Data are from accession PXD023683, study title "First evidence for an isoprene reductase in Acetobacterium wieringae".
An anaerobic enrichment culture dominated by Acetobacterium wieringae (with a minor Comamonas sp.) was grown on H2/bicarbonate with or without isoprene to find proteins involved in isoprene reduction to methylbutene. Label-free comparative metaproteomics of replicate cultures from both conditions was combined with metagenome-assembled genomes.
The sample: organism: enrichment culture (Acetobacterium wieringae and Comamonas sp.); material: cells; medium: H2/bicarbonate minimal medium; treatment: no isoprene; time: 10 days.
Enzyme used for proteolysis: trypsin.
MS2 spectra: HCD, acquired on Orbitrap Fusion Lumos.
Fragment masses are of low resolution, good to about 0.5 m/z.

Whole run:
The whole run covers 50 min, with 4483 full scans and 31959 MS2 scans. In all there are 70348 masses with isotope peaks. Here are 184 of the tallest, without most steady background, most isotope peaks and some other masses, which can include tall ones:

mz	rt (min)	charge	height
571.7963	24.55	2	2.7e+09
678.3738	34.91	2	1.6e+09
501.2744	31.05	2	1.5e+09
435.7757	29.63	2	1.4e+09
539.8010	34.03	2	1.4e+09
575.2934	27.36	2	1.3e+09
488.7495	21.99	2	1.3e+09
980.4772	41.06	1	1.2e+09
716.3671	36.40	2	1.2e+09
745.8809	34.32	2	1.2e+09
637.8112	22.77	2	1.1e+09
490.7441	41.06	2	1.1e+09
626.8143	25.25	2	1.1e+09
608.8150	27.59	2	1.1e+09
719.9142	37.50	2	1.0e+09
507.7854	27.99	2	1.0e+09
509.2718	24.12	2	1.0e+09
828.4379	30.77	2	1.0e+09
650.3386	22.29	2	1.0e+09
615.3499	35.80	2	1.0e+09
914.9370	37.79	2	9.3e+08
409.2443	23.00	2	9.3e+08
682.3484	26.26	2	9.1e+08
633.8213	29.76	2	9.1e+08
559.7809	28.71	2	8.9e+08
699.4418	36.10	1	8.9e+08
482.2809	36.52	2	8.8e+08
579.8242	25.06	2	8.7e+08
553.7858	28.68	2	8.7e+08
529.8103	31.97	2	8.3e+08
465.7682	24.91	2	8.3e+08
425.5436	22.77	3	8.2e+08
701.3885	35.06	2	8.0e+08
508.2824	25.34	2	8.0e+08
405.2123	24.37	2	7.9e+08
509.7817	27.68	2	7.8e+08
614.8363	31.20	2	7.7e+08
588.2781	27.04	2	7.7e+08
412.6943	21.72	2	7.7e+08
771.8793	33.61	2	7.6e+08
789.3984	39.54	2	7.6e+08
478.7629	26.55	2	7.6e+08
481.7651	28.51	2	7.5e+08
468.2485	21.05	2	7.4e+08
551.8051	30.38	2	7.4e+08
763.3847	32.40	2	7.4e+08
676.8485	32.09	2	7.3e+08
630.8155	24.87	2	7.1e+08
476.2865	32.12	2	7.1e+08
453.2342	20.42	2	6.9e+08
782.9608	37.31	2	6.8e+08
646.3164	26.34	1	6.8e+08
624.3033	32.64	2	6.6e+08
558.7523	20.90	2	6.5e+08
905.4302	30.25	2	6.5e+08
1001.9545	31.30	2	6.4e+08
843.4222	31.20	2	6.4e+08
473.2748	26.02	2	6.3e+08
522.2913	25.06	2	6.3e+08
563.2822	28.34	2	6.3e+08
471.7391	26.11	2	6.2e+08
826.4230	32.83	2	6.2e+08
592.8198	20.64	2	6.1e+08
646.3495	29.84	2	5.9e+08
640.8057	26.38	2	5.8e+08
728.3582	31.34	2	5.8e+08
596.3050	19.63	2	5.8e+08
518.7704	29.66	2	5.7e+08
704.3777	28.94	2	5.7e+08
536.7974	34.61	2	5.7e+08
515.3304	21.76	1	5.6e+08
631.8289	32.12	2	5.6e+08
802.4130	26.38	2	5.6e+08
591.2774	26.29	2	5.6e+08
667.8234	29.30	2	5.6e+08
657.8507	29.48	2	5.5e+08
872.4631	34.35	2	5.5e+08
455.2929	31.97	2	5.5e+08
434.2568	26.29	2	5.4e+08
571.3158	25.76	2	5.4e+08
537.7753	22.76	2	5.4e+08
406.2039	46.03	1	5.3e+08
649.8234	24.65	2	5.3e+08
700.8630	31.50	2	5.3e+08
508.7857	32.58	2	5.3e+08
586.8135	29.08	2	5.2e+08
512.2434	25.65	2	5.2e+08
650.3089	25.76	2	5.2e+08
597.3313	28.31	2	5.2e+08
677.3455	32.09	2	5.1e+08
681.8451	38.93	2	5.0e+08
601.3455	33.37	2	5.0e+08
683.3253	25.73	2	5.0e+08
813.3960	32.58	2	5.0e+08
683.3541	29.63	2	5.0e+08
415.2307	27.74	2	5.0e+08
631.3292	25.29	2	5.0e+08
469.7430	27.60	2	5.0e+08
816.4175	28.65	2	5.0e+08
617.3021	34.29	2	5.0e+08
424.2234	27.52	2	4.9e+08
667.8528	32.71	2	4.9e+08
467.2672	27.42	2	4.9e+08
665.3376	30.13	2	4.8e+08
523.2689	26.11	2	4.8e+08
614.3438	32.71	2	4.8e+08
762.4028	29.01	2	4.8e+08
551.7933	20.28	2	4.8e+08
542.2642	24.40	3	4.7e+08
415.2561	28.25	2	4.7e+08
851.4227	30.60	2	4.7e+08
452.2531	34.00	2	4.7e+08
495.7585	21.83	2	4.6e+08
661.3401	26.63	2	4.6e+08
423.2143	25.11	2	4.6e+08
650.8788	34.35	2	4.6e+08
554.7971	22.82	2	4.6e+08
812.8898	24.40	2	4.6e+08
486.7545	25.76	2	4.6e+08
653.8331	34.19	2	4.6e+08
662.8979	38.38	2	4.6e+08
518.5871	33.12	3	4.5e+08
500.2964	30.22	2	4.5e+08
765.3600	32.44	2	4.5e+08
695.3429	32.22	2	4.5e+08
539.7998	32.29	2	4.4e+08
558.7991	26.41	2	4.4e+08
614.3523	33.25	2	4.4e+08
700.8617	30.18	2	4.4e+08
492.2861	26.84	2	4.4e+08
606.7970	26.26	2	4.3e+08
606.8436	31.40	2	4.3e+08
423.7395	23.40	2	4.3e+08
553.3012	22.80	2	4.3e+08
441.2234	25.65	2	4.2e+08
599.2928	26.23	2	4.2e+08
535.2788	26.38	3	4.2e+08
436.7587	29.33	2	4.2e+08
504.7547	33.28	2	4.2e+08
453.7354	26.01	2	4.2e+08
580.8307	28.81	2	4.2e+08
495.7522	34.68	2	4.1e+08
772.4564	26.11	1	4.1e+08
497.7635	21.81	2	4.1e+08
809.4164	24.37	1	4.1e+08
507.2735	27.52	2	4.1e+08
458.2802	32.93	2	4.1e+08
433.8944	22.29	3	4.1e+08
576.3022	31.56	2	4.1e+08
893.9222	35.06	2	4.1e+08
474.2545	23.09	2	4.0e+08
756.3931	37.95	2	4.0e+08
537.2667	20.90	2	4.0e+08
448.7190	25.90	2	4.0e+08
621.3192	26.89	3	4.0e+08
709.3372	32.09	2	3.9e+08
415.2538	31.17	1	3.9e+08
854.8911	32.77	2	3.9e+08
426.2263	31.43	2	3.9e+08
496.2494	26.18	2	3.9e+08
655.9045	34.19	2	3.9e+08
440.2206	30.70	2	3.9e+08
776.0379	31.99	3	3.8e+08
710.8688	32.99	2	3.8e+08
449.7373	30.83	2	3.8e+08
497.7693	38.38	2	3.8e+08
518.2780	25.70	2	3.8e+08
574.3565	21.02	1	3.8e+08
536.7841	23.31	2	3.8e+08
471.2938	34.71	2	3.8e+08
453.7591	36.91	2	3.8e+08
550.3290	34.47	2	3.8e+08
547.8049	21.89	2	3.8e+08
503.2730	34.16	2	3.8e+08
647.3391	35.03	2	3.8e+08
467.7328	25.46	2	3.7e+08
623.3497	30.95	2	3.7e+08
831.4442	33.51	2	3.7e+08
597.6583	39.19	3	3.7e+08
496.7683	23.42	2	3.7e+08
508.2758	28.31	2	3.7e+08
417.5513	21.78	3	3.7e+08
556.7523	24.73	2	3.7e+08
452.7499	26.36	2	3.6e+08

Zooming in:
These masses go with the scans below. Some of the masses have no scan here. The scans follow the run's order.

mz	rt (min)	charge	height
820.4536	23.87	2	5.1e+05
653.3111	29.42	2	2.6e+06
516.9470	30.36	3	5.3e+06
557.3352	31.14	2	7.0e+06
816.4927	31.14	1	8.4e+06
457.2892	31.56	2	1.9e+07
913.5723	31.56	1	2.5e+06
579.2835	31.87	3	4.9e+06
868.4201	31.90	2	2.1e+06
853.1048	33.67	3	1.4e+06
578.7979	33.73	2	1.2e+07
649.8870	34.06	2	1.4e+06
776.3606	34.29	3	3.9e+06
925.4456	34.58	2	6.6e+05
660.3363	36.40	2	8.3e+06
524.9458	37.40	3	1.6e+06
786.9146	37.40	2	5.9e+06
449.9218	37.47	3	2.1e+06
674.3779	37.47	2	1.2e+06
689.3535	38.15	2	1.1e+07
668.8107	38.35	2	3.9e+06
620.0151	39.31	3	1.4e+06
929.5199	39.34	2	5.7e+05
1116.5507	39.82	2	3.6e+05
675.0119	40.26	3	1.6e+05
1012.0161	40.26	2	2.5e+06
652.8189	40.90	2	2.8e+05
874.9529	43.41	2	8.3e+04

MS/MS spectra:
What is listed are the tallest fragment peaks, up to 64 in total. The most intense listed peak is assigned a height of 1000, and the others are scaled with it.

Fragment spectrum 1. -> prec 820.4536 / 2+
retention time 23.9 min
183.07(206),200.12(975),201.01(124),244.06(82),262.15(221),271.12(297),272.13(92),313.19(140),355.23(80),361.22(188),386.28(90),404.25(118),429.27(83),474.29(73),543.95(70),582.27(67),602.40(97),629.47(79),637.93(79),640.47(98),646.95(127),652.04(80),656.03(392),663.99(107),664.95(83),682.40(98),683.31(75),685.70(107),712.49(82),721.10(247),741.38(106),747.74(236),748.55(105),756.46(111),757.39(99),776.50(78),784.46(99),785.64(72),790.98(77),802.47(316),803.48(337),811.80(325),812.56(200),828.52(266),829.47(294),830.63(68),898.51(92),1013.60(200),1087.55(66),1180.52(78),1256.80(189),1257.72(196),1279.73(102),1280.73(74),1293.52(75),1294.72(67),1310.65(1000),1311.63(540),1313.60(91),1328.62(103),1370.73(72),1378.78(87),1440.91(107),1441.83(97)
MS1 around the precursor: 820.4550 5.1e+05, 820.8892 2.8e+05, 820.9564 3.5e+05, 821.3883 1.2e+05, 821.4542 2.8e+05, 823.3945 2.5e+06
Sequence: AQALNEGKPEKIVDK
Conf.: 0.99
Peak labels: 200.12 [b_2]; 811.80 [precursor-18^2]; 271.12 [b_3]; 828.52 [y_7]; 721.10 [y_13^2]; 262.15 [y_2]; 183.07 [b_2-17]; 1013.60 [y_9]; 1256.80 [y_11]; 361.22 [y_3]; 1440.91 [y_13]; 685.70 [y_12^2]; 1279.73 [b_12]; 784.46 [a_8]; 640.47 [b_12^2]; 602.40 [y_5]; 1441.83 [y_13 13C]; 1378.78 [b_13]; 244.06 [y_2-18]; 1280.73 [b_12 13C]; 474.29 [y_4]

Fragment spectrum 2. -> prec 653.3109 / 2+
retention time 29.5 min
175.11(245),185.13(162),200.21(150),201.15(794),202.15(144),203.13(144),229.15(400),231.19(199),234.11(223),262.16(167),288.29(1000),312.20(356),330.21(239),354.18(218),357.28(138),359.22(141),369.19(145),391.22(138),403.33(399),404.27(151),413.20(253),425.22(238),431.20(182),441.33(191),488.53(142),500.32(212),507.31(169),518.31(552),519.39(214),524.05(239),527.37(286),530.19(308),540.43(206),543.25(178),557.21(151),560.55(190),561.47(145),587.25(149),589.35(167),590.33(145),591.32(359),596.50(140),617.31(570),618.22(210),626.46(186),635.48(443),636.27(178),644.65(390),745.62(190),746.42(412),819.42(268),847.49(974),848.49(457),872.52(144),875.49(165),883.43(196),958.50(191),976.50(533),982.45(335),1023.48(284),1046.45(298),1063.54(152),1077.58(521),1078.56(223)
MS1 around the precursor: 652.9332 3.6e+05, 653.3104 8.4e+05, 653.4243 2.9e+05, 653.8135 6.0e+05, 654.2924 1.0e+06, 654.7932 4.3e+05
Sequence: no confident match

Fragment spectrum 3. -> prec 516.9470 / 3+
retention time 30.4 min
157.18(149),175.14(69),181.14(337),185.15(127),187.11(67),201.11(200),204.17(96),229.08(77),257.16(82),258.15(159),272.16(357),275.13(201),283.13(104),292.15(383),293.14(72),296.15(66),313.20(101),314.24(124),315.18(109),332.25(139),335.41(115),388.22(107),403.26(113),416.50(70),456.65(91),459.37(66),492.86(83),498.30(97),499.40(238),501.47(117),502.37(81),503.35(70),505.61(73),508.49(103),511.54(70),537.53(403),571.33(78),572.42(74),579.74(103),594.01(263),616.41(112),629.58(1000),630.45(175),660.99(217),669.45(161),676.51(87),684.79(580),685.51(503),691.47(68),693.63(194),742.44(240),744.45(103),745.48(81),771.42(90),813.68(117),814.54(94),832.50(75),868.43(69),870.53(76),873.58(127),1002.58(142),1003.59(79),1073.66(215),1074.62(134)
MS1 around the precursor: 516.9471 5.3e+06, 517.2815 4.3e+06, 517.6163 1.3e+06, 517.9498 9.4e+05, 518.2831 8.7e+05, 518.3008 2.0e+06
Sequence: YQALAEEKDLLQK
Conf.: 0.99
Peak labels: 629.58 [y_11^2]; 537.53 [y_9^2]; 292.15 [b_2]; 594.01 [y_10^2]; 1073.66 [y_9]; 275.13 [y_2 or b_2-17]; 693.63 [y_12^2]; 258.15 [y_2-17]; 1002.58 [y_8]; 1074.62 [y_9 13C]; 873.58 [y_7]; 501.47 [y_4]; 403.26 [b_7^2]; 616.41 [y_5]; 388.22 [y_3]; 744.45 [y_6]; 492.86 [y_8-18^2]; 257.16 [y_2-18]; 1003.59 [y_8 13C]

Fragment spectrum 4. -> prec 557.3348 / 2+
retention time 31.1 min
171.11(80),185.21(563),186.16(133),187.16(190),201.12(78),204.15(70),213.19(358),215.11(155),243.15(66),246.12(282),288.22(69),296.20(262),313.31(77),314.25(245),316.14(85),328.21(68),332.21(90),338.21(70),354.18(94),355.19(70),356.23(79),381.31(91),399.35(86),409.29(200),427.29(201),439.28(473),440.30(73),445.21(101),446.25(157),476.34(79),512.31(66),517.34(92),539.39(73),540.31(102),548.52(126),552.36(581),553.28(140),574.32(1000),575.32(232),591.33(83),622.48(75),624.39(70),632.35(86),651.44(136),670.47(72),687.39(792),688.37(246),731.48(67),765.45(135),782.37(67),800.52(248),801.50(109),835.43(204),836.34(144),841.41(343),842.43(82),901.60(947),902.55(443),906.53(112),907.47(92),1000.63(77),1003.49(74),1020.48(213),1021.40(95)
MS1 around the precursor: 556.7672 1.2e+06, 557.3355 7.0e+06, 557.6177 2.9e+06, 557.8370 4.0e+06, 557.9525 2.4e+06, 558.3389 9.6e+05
Sequence: IVTLIGANGAGK
Conf.: 0.99
Peak labels: 574.32 [y_7]; 901.60 [y_10]; 687.39 [y_8]; 185.21 [a_2]; 902.55 [y_10 13C]; 213.19 [b_2]; 296.20 [b_3-18]; 800.52 [y_9]; 688.37 [y_8 13C]; 314.25 [b_3]; 575.32 [y_7 13C]; 427.29 [b_4]; 409.29 [b_4-18]; 187.16 [y_2-17]; 446.25 [y_5]; 765.45 [b_8-17]; 548.52 [precursor-18^2]; 801.50 [y_9 13C]; 540.31 [b_5]; 517.34 [y_6]; 332.21 [y_4]; 399.35 [a_4]; 1000.63 [y_11]; 670.47 [y_8-17]; 204.15 [y_2]; 512.31 [a_5]

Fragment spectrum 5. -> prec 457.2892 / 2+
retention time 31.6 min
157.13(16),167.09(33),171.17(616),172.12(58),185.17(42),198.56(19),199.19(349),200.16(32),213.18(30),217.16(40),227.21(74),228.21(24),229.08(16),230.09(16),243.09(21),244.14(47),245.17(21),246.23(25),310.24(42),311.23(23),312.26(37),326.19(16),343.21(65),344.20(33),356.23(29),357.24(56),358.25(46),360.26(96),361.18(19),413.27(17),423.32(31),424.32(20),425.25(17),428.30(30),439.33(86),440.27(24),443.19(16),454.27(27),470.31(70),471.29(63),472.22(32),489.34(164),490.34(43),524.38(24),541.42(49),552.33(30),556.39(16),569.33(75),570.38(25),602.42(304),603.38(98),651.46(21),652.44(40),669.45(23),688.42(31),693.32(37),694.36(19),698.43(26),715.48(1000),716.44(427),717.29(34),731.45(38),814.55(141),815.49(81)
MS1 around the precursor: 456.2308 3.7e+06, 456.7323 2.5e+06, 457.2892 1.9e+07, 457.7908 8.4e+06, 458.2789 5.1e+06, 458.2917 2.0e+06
Sequence: VVLLENVK
Conf.: 0.99
Peak labels: 715.48 [y_6]; 171.17 [a_2]; 716.44 [y_6 13C]; 199.19 [b_2]; 602.42 [y_5]; 489.34 [y_4]; 814.55 [y_7]; 603.38 [y_5 13C]; 360.26 [y_3]; 815.49 [y_7 13C]; 343.21 [y_3-17]; 490.34 [y_4 13C]; 312.26 [b_3]; 698.43 [y_6-17]; 246.23 [y_2]; 651.46 [b_6-17]; 361.18 [y_3 13C]

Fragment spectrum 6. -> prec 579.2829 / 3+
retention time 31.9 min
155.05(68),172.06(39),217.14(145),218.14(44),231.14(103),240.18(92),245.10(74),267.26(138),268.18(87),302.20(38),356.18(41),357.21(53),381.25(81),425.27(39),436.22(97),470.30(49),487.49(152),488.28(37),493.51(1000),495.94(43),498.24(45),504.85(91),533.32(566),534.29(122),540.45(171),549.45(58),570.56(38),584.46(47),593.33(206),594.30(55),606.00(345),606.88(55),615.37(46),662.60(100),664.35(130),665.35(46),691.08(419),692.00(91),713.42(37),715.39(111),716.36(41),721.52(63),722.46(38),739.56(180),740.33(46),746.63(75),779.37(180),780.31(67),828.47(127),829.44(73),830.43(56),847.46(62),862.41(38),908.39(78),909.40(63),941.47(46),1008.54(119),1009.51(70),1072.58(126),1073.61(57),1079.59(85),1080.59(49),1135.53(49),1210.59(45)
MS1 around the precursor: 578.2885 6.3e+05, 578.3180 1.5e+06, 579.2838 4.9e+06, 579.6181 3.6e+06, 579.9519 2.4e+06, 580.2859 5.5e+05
Sequence: MLDKLNIEDMPSSSR
Conf.: 0.99
Peak labels: 533.32 [y_5]; 593.33 [b_10-18^2]; 779.37 [y_7]; 217.14 [a_2]; 267.26 [y_5^2]; 664.35 [y_6]; 828.47 [b_7]; 1072.58 [b_9]; 534.29 [y_5 13C]; 715.39 [b_6]; 436.22 [y_4]; 381.25 [y_7-18^2]; 908.39 [y_8]; 746.63 [y_13^2]; 829.44 [b_7 13C]; 780.31 [y_7 13C]; 1073.61 [b_9 13C]; 1135.53 [y_10]; 665.35 [y_6 13C]; 716.36 [b_6 13C]

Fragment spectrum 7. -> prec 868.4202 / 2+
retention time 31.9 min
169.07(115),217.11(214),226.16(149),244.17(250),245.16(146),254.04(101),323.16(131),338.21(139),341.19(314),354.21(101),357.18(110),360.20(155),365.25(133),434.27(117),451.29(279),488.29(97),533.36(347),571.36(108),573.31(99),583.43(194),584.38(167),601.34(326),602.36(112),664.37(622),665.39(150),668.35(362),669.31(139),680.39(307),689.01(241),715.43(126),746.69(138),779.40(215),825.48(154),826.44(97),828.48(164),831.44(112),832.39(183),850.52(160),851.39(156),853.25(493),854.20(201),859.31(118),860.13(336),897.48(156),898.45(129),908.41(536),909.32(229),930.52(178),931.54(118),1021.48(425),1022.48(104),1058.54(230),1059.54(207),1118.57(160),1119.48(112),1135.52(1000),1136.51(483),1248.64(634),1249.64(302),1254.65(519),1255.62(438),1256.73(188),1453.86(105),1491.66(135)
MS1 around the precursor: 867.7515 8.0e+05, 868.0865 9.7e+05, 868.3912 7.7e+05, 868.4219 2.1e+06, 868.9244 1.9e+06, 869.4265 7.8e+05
Same neutral mass as scan 6, at another charge and at about the same time. The peaks in common include scan 6's b_6, b_7, y_5, y_6, y_7, y_8, y_10 and y_13^2.
Sequence: MLDKLNIEDMPSSSR
Conf.: 0.99
Peak labels: 1135.52 [y_10]; 1248.64 [y_11]; 664.37 [y_6]; 908.41 [y_8]; 1136.51 [y_10 13C]; 1021.48 [y_9]; 533.36 [y_5]; 601.34 [b_5]; 1249.64 [y_11 13C]; 244.17 [y_2-18]; 689.01 [y_12^2]; 909.32 [y_8 13C]; 779.40 [y_7]; 217.11 [a_2]; 583.43 [b_5-18]; 828.48 [b_7]; 360.20 [b_3]; 665.39 [y_6 13C]; 746.69 [y_13^2]; 1491.66 [y_13]; 715.43 [b_6]; 859.31 [precursor-18^2]; 602.36 [b_5 13C]; 1022.48 [y_9 13C]; 573.31 [a_5]; 488.29 [b_4]

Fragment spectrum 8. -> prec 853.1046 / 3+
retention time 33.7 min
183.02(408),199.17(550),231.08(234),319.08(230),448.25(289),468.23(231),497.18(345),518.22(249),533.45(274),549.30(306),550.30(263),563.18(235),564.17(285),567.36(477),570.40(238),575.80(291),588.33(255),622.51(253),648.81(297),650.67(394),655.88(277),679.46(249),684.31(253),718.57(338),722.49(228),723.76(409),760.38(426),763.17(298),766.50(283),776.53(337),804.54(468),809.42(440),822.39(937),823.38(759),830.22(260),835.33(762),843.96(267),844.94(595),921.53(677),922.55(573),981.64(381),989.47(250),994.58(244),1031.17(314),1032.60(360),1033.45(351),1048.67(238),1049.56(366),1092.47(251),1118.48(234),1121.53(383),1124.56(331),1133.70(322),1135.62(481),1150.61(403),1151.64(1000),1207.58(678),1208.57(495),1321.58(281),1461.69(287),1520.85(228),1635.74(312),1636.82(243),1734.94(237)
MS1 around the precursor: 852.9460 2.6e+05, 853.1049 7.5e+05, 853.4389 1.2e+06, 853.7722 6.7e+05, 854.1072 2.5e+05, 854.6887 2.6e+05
Sequence: GAQPIIDKVN(deam)SILGTQVGDTTEDGK
Conf.: 0.70
Competing matches: GAQ(deam)PIIDKVNSILGTQVGDTTEDGK [0.15]
Peak labels (first sequence): 822.39 [y_8]; 1207.58 [y_12]; 921.53 [y_9]; 1208.57 [y_12 13C]; 1150.61 [y_11]; 1049.56 [y_10]; 1124.56 [b_11]; 1635.74 [y_16]; 549.30 [y_5]; 575.80 [y_11^2]; 448.25 [y_4]; 989.47 [y_19^2]; 1636.82 [y_16 13C]; 1734.94 [y_17]; 563.18 [b_11^2]; 319.08 [y_3]; 1520.85 [y_15]

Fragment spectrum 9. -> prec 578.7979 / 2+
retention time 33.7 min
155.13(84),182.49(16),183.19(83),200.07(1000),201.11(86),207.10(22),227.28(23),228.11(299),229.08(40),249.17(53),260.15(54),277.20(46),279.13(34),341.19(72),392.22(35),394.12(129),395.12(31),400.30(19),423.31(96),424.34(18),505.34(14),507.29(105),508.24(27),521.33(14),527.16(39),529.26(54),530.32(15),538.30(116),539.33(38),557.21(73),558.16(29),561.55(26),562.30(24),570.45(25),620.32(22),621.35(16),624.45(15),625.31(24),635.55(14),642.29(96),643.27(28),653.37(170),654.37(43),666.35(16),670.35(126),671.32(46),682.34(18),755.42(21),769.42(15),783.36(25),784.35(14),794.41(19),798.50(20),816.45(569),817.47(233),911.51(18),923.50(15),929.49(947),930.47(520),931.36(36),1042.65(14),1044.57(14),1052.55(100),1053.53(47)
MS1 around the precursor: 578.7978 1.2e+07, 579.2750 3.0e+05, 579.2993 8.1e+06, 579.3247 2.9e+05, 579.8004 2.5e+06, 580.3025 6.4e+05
Sequence: NIIYDDYLK
Conf.: 0.99
Peak labels: 200.07 [a_2]; 929.49 [y_7]; 816.45 [y_6]; 930.47 [y_7 13C]; 228.11 [b_2]; 817.47 [y_6 13C]; 653.37 [y_5]; 538.30 [y_4]; 423.31 [y_3]; 341.19 [b_3]; 260.15 [y_2]; 654.37 [y_5 13C]; 539.33 [y_4 13C]; 798.50 [y_6-18]; 424.34 [y_3 13C]; 911.51 [y_7-18]

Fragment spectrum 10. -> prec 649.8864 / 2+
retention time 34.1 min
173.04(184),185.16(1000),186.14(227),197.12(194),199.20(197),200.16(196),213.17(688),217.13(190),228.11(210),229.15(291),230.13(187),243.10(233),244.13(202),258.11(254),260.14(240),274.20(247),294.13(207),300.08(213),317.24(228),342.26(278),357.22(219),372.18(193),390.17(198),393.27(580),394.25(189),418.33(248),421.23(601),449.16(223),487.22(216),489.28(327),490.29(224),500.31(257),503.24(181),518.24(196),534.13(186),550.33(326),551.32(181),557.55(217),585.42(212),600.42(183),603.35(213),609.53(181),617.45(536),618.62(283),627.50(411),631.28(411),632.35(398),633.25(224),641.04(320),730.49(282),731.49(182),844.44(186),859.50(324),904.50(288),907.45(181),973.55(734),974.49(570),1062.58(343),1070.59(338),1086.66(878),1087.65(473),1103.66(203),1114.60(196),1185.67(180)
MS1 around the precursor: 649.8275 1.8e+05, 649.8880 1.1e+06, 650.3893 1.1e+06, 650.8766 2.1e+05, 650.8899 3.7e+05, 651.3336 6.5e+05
Sequence: IVINELQATGLK
Conf.: 0.95
Peak labels: 185.16 [a_2]; 1086.66 [y_10]; 973.55 [y_9]; 213.17 [b_2]; 974.49 [y_9 13C]; 617.45 [y_6]; 1087.65 [y_10 13C]; 489.28 [y_5]; 859.50 [y_8]; 641.04 [precursor-18^2]; 618.62 [y_6 13C]; 730.49 [y_7]; 418.33 [y_4]; 260.14 [y_2]; 317.24 [y_3]; 487.22 [y_9^2]; 1185.67 [y_11]

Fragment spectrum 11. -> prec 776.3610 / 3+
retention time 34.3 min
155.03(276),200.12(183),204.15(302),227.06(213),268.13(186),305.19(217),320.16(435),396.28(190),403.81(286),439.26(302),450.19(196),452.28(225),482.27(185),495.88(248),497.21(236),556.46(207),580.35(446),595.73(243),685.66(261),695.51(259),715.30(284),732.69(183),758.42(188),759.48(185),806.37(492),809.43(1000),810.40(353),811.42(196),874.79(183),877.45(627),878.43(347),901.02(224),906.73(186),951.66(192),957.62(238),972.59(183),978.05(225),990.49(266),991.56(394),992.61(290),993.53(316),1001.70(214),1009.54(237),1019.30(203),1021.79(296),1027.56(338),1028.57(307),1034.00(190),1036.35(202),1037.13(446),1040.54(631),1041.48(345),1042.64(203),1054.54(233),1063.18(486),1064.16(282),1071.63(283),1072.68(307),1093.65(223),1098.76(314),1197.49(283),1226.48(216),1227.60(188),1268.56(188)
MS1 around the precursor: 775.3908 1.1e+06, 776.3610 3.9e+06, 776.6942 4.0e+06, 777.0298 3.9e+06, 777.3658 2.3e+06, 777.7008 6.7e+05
Sequence: no reliable match

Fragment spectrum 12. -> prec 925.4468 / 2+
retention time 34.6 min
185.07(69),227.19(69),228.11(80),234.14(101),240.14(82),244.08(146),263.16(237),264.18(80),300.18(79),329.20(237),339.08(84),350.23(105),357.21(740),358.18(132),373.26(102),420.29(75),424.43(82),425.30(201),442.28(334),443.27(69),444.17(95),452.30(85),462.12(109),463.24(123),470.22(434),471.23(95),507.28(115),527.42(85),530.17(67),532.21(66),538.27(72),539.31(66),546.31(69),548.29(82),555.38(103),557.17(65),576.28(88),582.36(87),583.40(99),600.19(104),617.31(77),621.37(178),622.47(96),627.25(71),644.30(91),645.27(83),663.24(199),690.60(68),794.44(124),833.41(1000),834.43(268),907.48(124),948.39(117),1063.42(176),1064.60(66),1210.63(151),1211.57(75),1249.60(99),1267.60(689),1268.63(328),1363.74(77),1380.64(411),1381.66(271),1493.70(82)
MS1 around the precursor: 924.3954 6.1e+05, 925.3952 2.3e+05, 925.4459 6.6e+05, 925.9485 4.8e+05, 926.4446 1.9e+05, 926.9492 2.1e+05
Sequence: LGGEIIGFDDPN(deam)NSSVSK
Conf.: 0.90
Competing matches: LGGEIIGFDDPNN(deam)SSVSK [0.05]
Peak labels (first sequence): 833.41 [y_8]; 357.21 [b_4]; 1267.60 [y_12]; 470.22 [b_5]; 1380.64 [y_13]; 442.28 [a_5]; 1268.63 [y_12 13C]; 1381.66 [y_13 13C]; 834.43 [y_8 13C]; 329.20 [a_4]; 621.37 [y_6]; 1063.42 [y_10]; 1210.63 [y_11]; 358.18 [b_4 13C]; 948.39 [y_9]; 507.28 [y_5]; 555.38 [a_6]; 234.14 [y_2]; 583.40 [b_6]; 1249.60 [y_12-18]; 622.47 [y_6 13C]; 471.23 [b_5 13C]; 452.30 [b_5-18]; 339.08 [b_4-18]; 1493.70 [y_14]; 228.11 [b_3]; 1363.74 [y_13-17]; 420.29 [y_4]; 532.21 [y_10^2]; 1064.60 [y_10 13C]

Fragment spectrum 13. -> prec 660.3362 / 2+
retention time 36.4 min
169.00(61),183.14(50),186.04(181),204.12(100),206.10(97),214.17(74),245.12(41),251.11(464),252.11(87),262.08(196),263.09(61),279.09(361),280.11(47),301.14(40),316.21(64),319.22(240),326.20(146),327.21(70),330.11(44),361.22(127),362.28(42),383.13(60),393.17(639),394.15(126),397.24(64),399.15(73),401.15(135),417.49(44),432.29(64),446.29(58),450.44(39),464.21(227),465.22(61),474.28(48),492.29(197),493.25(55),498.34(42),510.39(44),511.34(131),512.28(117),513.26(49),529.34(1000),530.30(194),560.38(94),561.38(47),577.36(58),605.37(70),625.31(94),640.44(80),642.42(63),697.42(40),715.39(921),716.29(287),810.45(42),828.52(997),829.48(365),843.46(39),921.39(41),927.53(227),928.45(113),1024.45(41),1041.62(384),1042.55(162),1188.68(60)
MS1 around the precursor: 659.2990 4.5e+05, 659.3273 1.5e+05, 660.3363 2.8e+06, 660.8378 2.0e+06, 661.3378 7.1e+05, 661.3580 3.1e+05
Sequence: MFNVLGEPIDGK
Conf.: 0.99
Peak labels: 529.34 [y_5]; 828.52 [y_8]; 715.39 [y_7]; 393.17 [b_3]; 251.11 [a_2]; 1041.62 [y_10]; 829.48 [y_8 13C]; 279.09 [b_2]; 716.29 [y_7 13C]; 319.22 [y_3]; 464.21 [a_4 or y_9^2]; 927.53 [y_9]; 492.29 [b_4]; 262.08 [b_2-17]; 530.30 [y_5 13C]; 1042.55 [y_10 13C]; 511.34 [y_5-18]; 394.15 [b_3 13C]; 928.45 [y_9 13C]; 204.12 [y_2]; 640.44 [y_6-18]; 605.37 [b_5]; 432.29 [y_4]; 1188.68 [y_11]; 577.36 [a_5]; 493.25 [b_4 13C]; 474.28 [b_4-18]; 810.45 [y_8-18]; 301.14 [y_3-18]; 697.42 [y_7-18]

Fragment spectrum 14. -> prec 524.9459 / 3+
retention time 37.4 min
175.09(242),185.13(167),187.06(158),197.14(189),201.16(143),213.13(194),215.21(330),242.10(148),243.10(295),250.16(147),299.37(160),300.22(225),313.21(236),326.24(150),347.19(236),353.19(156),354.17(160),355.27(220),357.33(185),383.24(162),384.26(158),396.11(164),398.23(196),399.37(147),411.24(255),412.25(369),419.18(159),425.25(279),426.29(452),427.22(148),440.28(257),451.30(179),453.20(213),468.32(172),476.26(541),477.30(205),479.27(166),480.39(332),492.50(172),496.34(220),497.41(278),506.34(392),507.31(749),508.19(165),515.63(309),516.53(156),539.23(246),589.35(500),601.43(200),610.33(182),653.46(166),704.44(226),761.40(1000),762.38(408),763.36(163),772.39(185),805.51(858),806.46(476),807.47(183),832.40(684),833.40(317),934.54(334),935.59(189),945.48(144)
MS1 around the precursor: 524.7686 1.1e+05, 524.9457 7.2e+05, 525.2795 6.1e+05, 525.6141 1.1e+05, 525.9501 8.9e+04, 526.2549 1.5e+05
Sequence: ADIVASALAGDLETAR
Conf.: 0.99
Peak labels: 761.40 [y_7]; 832.40 [y_8]; 476.26 [y_4]; 589.35 [y_5]; 426.29 [b_10-18^2]; 762.38 [y_7 13C]; 833.40 [y_8 13C]; 175.09 [y_1]; 347.19 [y_3]; 704.44 [y_6]; 300.22 [b_3]; 477.30 [y_4 13C]; 610.33 [b_7-18]; 187.06 [b_2]; 945.48 [y_9]

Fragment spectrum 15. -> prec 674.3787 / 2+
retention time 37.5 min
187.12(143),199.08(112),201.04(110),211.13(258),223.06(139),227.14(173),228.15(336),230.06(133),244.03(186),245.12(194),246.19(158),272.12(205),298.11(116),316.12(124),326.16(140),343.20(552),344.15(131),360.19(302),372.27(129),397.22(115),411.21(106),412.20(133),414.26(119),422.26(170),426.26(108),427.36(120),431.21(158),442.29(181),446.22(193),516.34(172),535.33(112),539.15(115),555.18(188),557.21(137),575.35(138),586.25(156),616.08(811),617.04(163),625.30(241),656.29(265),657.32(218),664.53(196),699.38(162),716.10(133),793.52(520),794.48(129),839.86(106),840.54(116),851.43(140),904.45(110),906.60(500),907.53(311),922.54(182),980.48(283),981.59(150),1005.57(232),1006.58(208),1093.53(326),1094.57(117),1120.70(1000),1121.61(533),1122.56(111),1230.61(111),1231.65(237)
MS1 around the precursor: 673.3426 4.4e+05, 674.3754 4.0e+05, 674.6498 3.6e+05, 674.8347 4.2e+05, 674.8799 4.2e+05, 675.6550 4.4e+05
Sequence: VQDVIEELFKK
Conf.: 0.99
Peak labels: 1120.70 [y_9]; 616.08 [y_10-18^2]; 343.20 [b_3]; 1121.61 [y_9 13C]; 793.52 [y_6]; 906.60 [y_7]; 228.15 [b_2]; 907.53 [y_7 13C]; 211.13 [b_2-17]; 1005.57 [y_8]; 664.53 [y_5]; 442.29 [b_4]; 422.26 [y_3]; 326.16 [b_3-17]; 794.48 [y_6 13C]; 414.26 [a_4]; 535.33 [y_4]

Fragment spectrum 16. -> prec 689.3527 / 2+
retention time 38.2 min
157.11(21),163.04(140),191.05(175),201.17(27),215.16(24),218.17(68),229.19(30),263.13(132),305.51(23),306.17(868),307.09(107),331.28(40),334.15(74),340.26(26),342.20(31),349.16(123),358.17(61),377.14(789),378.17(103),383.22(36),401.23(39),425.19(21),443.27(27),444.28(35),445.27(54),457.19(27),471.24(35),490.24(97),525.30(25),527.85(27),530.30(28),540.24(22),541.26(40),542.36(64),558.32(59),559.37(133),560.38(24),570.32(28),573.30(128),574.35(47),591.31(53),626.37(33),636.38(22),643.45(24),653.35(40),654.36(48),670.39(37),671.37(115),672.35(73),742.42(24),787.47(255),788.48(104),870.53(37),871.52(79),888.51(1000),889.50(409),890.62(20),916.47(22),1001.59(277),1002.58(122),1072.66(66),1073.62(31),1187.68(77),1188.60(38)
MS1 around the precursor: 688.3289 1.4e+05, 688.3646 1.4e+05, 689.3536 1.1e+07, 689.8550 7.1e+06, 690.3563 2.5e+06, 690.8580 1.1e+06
Sequence: (carb)-FDAITVENNIAK
Conf.: 0.90
Peak labels: 888.51 [y_8]; 306.17 [b_2]; 377.14 [b_3]; 889.50 [y_8 13C]; 1001.59 [y_9]; 787.47 [y_7]; 191.05 [b_1]; 163.04 [a_1]; 559.37 [y_5]; 573.30 [b_5-18]; 349.16 [a_3]; 1002.58 [y_9 13C]; 671.37 [y_6-17]; 788.48 [y_7 13C]; 378.17 [b_3 13C]; 490.24 [b_4]; 871.52 [y_8-17]; 1187.68 [y_11]; 218.17 [y_2]; 1072.66 [y_10]; 542.36 [y_5-17]; 445.27 [y_4]; 591.31 [b_5]; 574.35 [b_5-18 13C]; 541.26 [y_5-18]; 331.28 [y_3]; 1188.60 [y_11 13C]; 670.39 [y_6-18]; 870.53 [y_8-18]; 1073.62 [y_10 13C]; 201.17 [y_2-17]; 560.38 [y_5 13C]; 916.47 [b_8-17]

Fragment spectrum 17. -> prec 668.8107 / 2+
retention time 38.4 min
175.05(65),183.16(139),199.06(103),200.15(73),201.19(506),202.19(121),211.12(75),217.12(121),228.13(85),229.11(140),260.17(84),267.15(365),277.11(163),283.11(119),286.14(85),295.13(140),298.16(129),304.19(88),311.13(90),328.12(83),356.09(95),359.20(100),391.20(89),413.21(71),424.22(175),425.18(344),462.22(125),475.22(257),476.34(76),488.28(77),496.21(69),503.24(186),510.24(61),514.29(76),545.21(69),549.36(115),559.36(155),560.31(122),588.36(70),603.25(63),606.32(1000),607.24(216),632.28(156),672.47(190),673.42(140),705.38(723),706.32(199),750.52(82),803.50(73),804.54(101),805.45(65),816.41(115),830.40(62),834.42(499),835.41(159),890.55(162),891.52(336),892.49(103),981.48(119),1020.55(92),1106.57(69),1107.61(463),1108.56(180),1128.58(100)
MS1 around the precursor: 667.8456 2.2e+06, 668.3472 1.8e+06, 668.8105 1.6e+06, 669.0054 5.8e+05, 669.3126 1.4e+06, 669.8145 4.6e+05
Sequence: (pyro)-QPFFEVGSASER
Conf.: 0.99
Peak labels: 606.32 [y_6]; 705.38 [y_7]; 834.42 [y_8]; 475.22 [a_4]; 607.24 [y_6 13C]; 706.32 [y_7 13C]; 503.24 [b_4]; 835.41 [y_8 13C]; 632.28 [b_5]; 462.22 [y_4]; 981.48 [y_9]; 549.36 [y_5]; 816.41 [y_8-18]; 1128.58 [y_10]; 356.09 [b_3]; 391.20 [y_3]; 304.19 [y_2]; 286.14 [y_2-18]; 328.12 [a_3]; 588.36 [y_6-18]; 175.05 [y_1]

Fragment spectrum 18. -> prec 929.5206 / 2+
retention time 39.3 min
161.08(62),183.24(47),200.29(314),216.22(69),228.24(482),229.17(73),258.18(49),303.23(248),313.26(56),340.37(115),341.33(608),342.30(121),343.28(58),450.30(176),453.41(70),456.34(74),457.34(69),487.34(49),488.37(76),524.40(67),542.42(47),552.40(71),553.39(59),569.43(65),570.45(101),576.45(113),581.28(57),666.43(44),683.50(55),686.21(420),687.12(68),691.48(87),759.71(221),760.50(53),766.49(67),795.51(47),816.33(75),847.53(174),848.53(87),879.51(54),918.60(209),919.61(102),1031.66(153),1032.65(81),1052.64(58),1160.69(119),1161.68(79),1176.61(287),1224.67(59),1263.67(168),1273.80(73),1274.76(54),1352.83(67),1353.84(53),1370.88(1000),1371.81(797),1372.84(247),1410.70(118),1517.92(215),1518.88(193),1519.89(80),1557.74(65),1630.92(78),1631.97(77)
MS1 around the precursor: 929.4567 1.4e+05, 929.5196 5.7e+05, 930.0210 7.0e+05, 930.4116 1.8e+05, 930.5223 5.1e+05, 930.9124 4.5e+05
Sequence: NILFPLEIAGVDKETAK
Conf.: 0.99
Peak labels: 1370.88 [y_13]; 1371.81 [y_13 13C]; 341.33 [b_3]; 228.24 [b_2]; 686.21 [y_13^2]; 200.29 [a_2]; 759.71 [y_14^2]; 1517.92 [y_14]; 918.60 [y_9]; 1518.88 [y_14 13C]; 847.53 [y_8]; 1031.66 [y_10]; 1160.69 [y_11]; 576.45 [y_5]; 919.61 [y_9 13C]; 691.48 [y_6]; 848.53 [y_8 13C]; 1032.65 [y_10 13C]; 1161.68 [y_11 13C]; 1630.92 [y_15]; 1631.97 [y_15 13C]; 488.37 [b_4]; 1273.80 [y_12]; 1352.83 [y_13-18]; 313.26 [a_3]; 1274.76 [y_12 13C]

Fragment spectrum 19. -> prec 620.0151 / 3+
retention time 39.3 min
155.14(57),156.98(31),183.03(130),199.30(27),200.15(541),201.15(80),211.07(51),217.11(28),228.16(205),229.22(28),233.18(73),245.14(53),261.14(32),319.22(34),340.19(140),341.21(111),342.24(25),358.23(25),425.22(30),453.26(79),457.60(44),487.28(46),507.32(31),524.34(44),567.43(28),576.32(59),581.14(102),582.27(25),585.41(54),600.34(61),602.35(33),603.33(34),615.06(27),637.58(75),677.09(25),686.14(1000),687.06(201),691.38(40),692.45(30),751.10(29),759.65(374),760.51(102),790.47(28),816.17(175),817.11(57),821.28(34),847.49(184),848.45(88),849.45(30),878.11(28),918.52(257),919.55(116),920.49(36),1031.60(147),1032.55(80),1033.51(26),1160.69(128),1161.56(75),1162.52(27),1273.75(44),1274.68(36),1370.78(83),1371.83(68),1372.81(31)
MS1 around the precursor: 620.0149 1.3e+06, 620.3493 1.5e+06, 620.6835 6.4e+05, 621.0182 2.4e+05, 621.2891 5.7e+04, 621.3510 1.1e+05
Same neutral mass as scan 18, at another charge and at about the same time. Recurring here: scan 18's y_8, y_9, y_10, y_11, y_12, y_13, y_13^2 and y_14^2.
Sequence: NILFPLEIAGVDKETAK
Conf.: 0.99
Peak labels: 686.14 [y_13^2]; 200.15 [a_2 or y_2-18]; 759.65 [y_14^2]; 918.52 [y_9]; 228.16 [b_2]; 847.49 [y_8]; 816.17 [y_15^2]; 1031.60 [y_10]; 1160.69 [y_11]; 919.55 [y_9 13C]; 581.14 [y_11^2]; 848.45 [y_8 13C]; 1370.78 [y_13]; 1032.55 [y_10 13C]; 1161.56 [y_11 13C]; 637.58 [y_12^2]; 1371.83 [y_13 13C]; 576.32 [y_5]; 585.41 [b_5]; 211.07 [b_2-17]; 1273.75 [y_12]; 691.38 [y_6]; 1274.68 [y_12 13C]; 319.22 [y_3]; 567.43 [b_5-18]; 790.47 [y_7]

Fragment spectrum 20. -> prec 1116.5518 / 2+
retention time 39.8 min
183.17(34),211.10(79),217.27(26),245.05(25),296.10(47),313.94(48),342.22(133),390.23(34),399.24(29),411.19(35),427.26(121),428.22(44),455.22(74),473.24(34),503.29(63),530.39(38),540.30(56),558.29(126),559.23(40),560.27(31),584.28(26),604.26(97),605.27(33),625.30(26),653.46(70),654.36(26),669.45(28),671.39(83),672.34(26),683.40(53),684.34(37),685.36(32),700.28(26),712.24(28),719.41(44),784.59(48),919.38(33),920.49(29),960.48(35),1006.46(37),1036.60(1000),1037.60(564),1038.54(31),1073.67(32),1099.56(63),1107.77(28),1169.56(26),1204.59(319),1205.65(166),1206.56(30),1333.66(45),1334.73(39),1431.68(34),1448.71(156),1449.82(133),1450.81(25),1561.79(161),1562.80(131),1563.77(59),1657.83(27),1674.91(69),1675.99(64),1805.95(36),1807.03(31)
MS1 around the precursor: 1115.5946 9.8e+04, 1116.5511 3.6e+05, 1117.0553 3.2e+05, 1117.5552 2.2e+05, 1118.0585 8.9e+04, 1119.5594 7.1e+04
Sequence: DTPIMILDEPTSSLDTLNEK
Conf.: 0.99
Peak labels: 1204.59 [y_11]; 1205.65 [y_11 13C]; 1561.79 [y_14]; 1448.71 [y_13]; 1449.82 [y_13 13C]; 1562.80 [y_14 13C]; 558.29 [b_5]; 427.26 [b_4]; 604.26 [y_5]; 671.39 [b_6]; 653.46 [b_6-18]; 1674.91 [y_15]; 1675.99 [y_15 13C]; 503.29 [y_4]; 540.30 [b_5-18]; 784.59 [b_7]; 296.10 [b_3-18]; 1333.66 [y_12]; 428.22 [b_4 13C]; 719.41 [y_6]; 559.23 [b_5 13C]; 1334.73 [y_12 13C]; 530.39 [a_5]; 1006.46 [y_9]; 1805.95 [y_16]; 1431.68 [y_13-17]; 390.23 [y_3]; 605.27 [y_5 13C]; 919.38 [y_8]; 1807.03 [y_16 13C]; 399.24 [a_4]; 1657.83 [y_15-17]; 672.34 [b_6 13C]

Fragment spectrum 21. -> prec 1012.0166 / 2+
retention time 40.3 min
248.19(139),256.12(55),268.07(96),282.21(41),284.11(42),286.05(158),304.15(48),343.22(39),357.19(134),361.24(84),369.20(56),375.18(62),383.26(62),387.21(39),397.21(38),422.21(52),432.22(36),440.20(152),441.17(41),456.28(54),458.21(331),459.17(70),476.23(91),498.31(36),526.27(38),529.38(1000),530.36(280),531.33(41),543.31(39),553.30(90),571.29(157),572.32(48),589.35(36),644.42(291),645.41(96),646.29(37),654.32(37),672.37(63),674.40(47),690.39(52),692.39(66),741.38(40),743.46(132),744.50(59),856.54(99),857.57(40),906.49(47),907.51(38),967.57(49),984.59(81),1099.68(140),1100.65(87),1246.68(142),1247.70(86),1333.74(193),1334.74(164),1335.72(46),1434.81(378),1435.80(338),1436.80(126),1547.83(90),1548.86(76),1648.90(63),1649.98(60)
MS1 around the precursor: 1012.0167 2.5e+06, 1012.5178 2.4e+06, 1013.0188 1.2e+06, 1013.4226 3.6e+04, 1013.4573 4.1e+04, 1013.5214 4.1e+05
Sequence: DSTATITSFDQLVDPAITK
Conf.: 0.99
Peak labels: 529.38 [y_5]; 1434.81 [y_13]; 1435.80 [y_13 13C]; 458.21 [b_5-18]; 644.42 [y_6]; 530.36 [y_5 13C]; 1333.74 [y_12]; 1334.74 [y_12 13C]; 286.05 [b_3-18]; 571.29 [b_6-18]; 1246.68 [y_11]; 1099.68 [y_10]; 248.19 [y_2]; 357.19 [b_4-18]; 743.46 [y_7]; 856.54 [y_8]; 645.41 [y_6 13C]; 476.23 [b_5]; 1547.83 [y_14]; 1100.65 [y_10 13C]; 1247.70 [y_11 13C]; 361.24 [y_3]; 984.59 [y_9]; 1548.86 [y_14 13C]; 1648.90 [y_15]; 672.37 [b_7-18]; 375.18 [b_4]; 1649.98 [y_15 13C]; 744.50 [y_7 13C]; 690.39 [b_7]; 967.57 [y_9-17]; 304.15 [b_3]; 906.49 [b_9-18]; 857.57 [y_8 13C]; 343.22 [y_3-18]; 589.35 [b_6]; 432.22 [y_4]

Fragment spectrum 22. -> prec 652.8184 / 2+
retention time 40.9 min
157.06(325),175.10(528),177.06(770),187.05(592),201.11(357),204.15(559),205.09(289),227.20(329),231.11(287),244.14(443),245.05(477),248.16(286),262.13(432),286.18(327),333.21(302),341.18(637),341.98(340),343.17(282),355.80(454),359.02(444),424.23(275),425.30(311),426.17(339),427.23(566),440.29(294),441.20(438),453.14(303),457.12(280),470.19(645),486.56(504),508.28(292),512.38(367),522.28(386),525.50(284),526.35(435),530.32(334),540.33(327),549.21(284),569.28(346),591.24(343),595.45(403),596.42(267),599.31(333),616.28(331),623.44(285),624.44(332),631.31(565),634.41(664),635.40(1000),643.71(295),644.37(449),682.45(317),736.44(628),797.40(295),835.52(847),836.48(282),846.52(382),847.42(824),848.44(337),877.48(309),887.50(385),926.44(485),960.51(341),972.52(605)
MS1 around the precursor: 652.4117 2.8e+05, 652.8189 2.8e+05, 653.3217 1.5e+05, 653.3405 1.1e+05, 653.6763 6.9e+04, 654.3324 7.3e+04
Sequence: (carb)-AFAHVIDEMTK
Conf.: 0.80
Peak labels: 835.52 [y_7]; 470.19 [b_4]; 736.44 [y_6]; 972.52 [y_8]; 926.44 [b_8]; 244.14 [b_2-18]; 262.13 [b_2]; 522.28 [y_9^2]; 569.28 [b_5]; 682.45 [b_6]; 333.21 [b_3]; 643.71 [precursor-18^2]; 797.40 [b_7]; 508.28 [y_4]; 231.11 [y_2-17]; 248.16 [y_2]; 623.44 [y_5]; 836.48 [y_7 13C]

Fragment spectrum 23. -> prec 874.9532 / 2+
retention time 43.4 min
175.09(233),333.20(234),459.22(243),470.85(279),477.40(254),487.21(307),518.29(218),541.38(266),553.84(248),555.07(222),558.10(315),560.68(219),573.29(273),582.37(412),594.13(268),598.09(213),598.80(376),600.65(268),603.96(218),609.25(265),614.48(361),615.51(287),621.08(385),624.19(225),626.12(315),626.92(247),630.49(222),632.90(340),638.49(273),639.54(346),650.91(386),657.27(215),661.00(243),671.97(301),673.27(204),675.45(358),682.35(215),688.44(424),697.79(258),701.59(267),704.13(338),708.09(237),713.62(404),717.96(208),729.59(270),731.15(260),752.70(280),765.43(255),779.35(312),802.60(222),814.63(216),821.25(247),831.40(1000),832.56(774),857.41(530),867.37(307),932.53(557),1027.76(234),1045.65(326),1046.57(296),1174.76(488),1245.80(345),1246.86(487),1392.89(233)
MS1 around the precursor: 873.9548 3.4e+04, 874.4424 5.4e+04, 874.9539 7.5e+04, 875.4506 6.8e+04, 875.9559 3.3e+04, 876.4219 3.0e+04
Sequence: NGANFAELTPLGFLER
Conf.: 0.99
Peak labels: 831.40 [y_7]; 932.53 [y_8]; 1174.76 [y_10]; 621.08 [y_5]; 1245.80 [y_11]; 704.13 [b_7]; 1045.65 [y_9]; 487.21 [b_5-17]; 175.09 [y_1]; 1392.89 [y_12]

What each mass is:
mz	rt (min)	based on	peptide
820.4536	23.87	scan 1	AQALNEGKPEKIVDK
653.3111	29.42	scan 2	not assigned
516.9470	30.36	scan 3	YQALAEEKDLLQK
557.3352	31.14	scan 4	IVTLIGANGAGK
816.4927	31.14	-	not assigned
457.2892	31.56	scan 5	VVLLENVK
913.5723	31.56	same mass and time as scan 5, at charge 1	VVLLENVK
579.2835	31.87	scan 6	MLDKLNIEDMPSSSR
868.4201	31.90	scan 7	MLDKLNIEDMPSSSR
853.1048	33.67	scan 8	GAQPIIDKVN(deam)SILGTQVGDTTEDGK (site uncertain)
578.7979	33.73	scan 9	NIIYDDYLK
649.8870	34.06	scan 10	IVINELQATGLK
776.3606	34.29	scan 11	not assigned
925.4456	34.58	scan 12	LGGEIIGFDDPN(deam)NSSVSK (site uncertain)
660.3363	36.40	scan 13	MFNVLGEPIDGK
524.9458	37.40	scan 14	ADIVASALAGDLETAR
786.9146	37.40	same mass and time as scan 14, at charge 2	ADIVASALAGDLETAR
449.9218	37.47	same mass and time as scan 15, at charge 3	VQDVIEELFKK
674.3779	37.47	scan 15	VQDVIEELFKK
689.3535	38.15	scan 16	(carb)-FDAITVENNIAK
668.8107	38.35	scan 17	(pyro)-QPFFEVGSASER
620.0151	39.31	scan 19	NILFPLEIAGVDKETAK
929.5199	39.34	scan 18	NILFPLEIAGVDKETAK
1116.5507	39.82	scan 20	DTPIMILDEPTSSLDTLNEK
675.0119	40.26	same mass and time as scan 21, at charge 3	DSTATITSFDQLVDPAITK
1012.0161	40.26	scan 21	DSTATITSFDQLVDPAITK
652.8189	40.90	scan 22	(carb)-AFAHVIDEMTK (uncertain)
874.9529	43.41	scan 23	NGANFAELTPLGFLER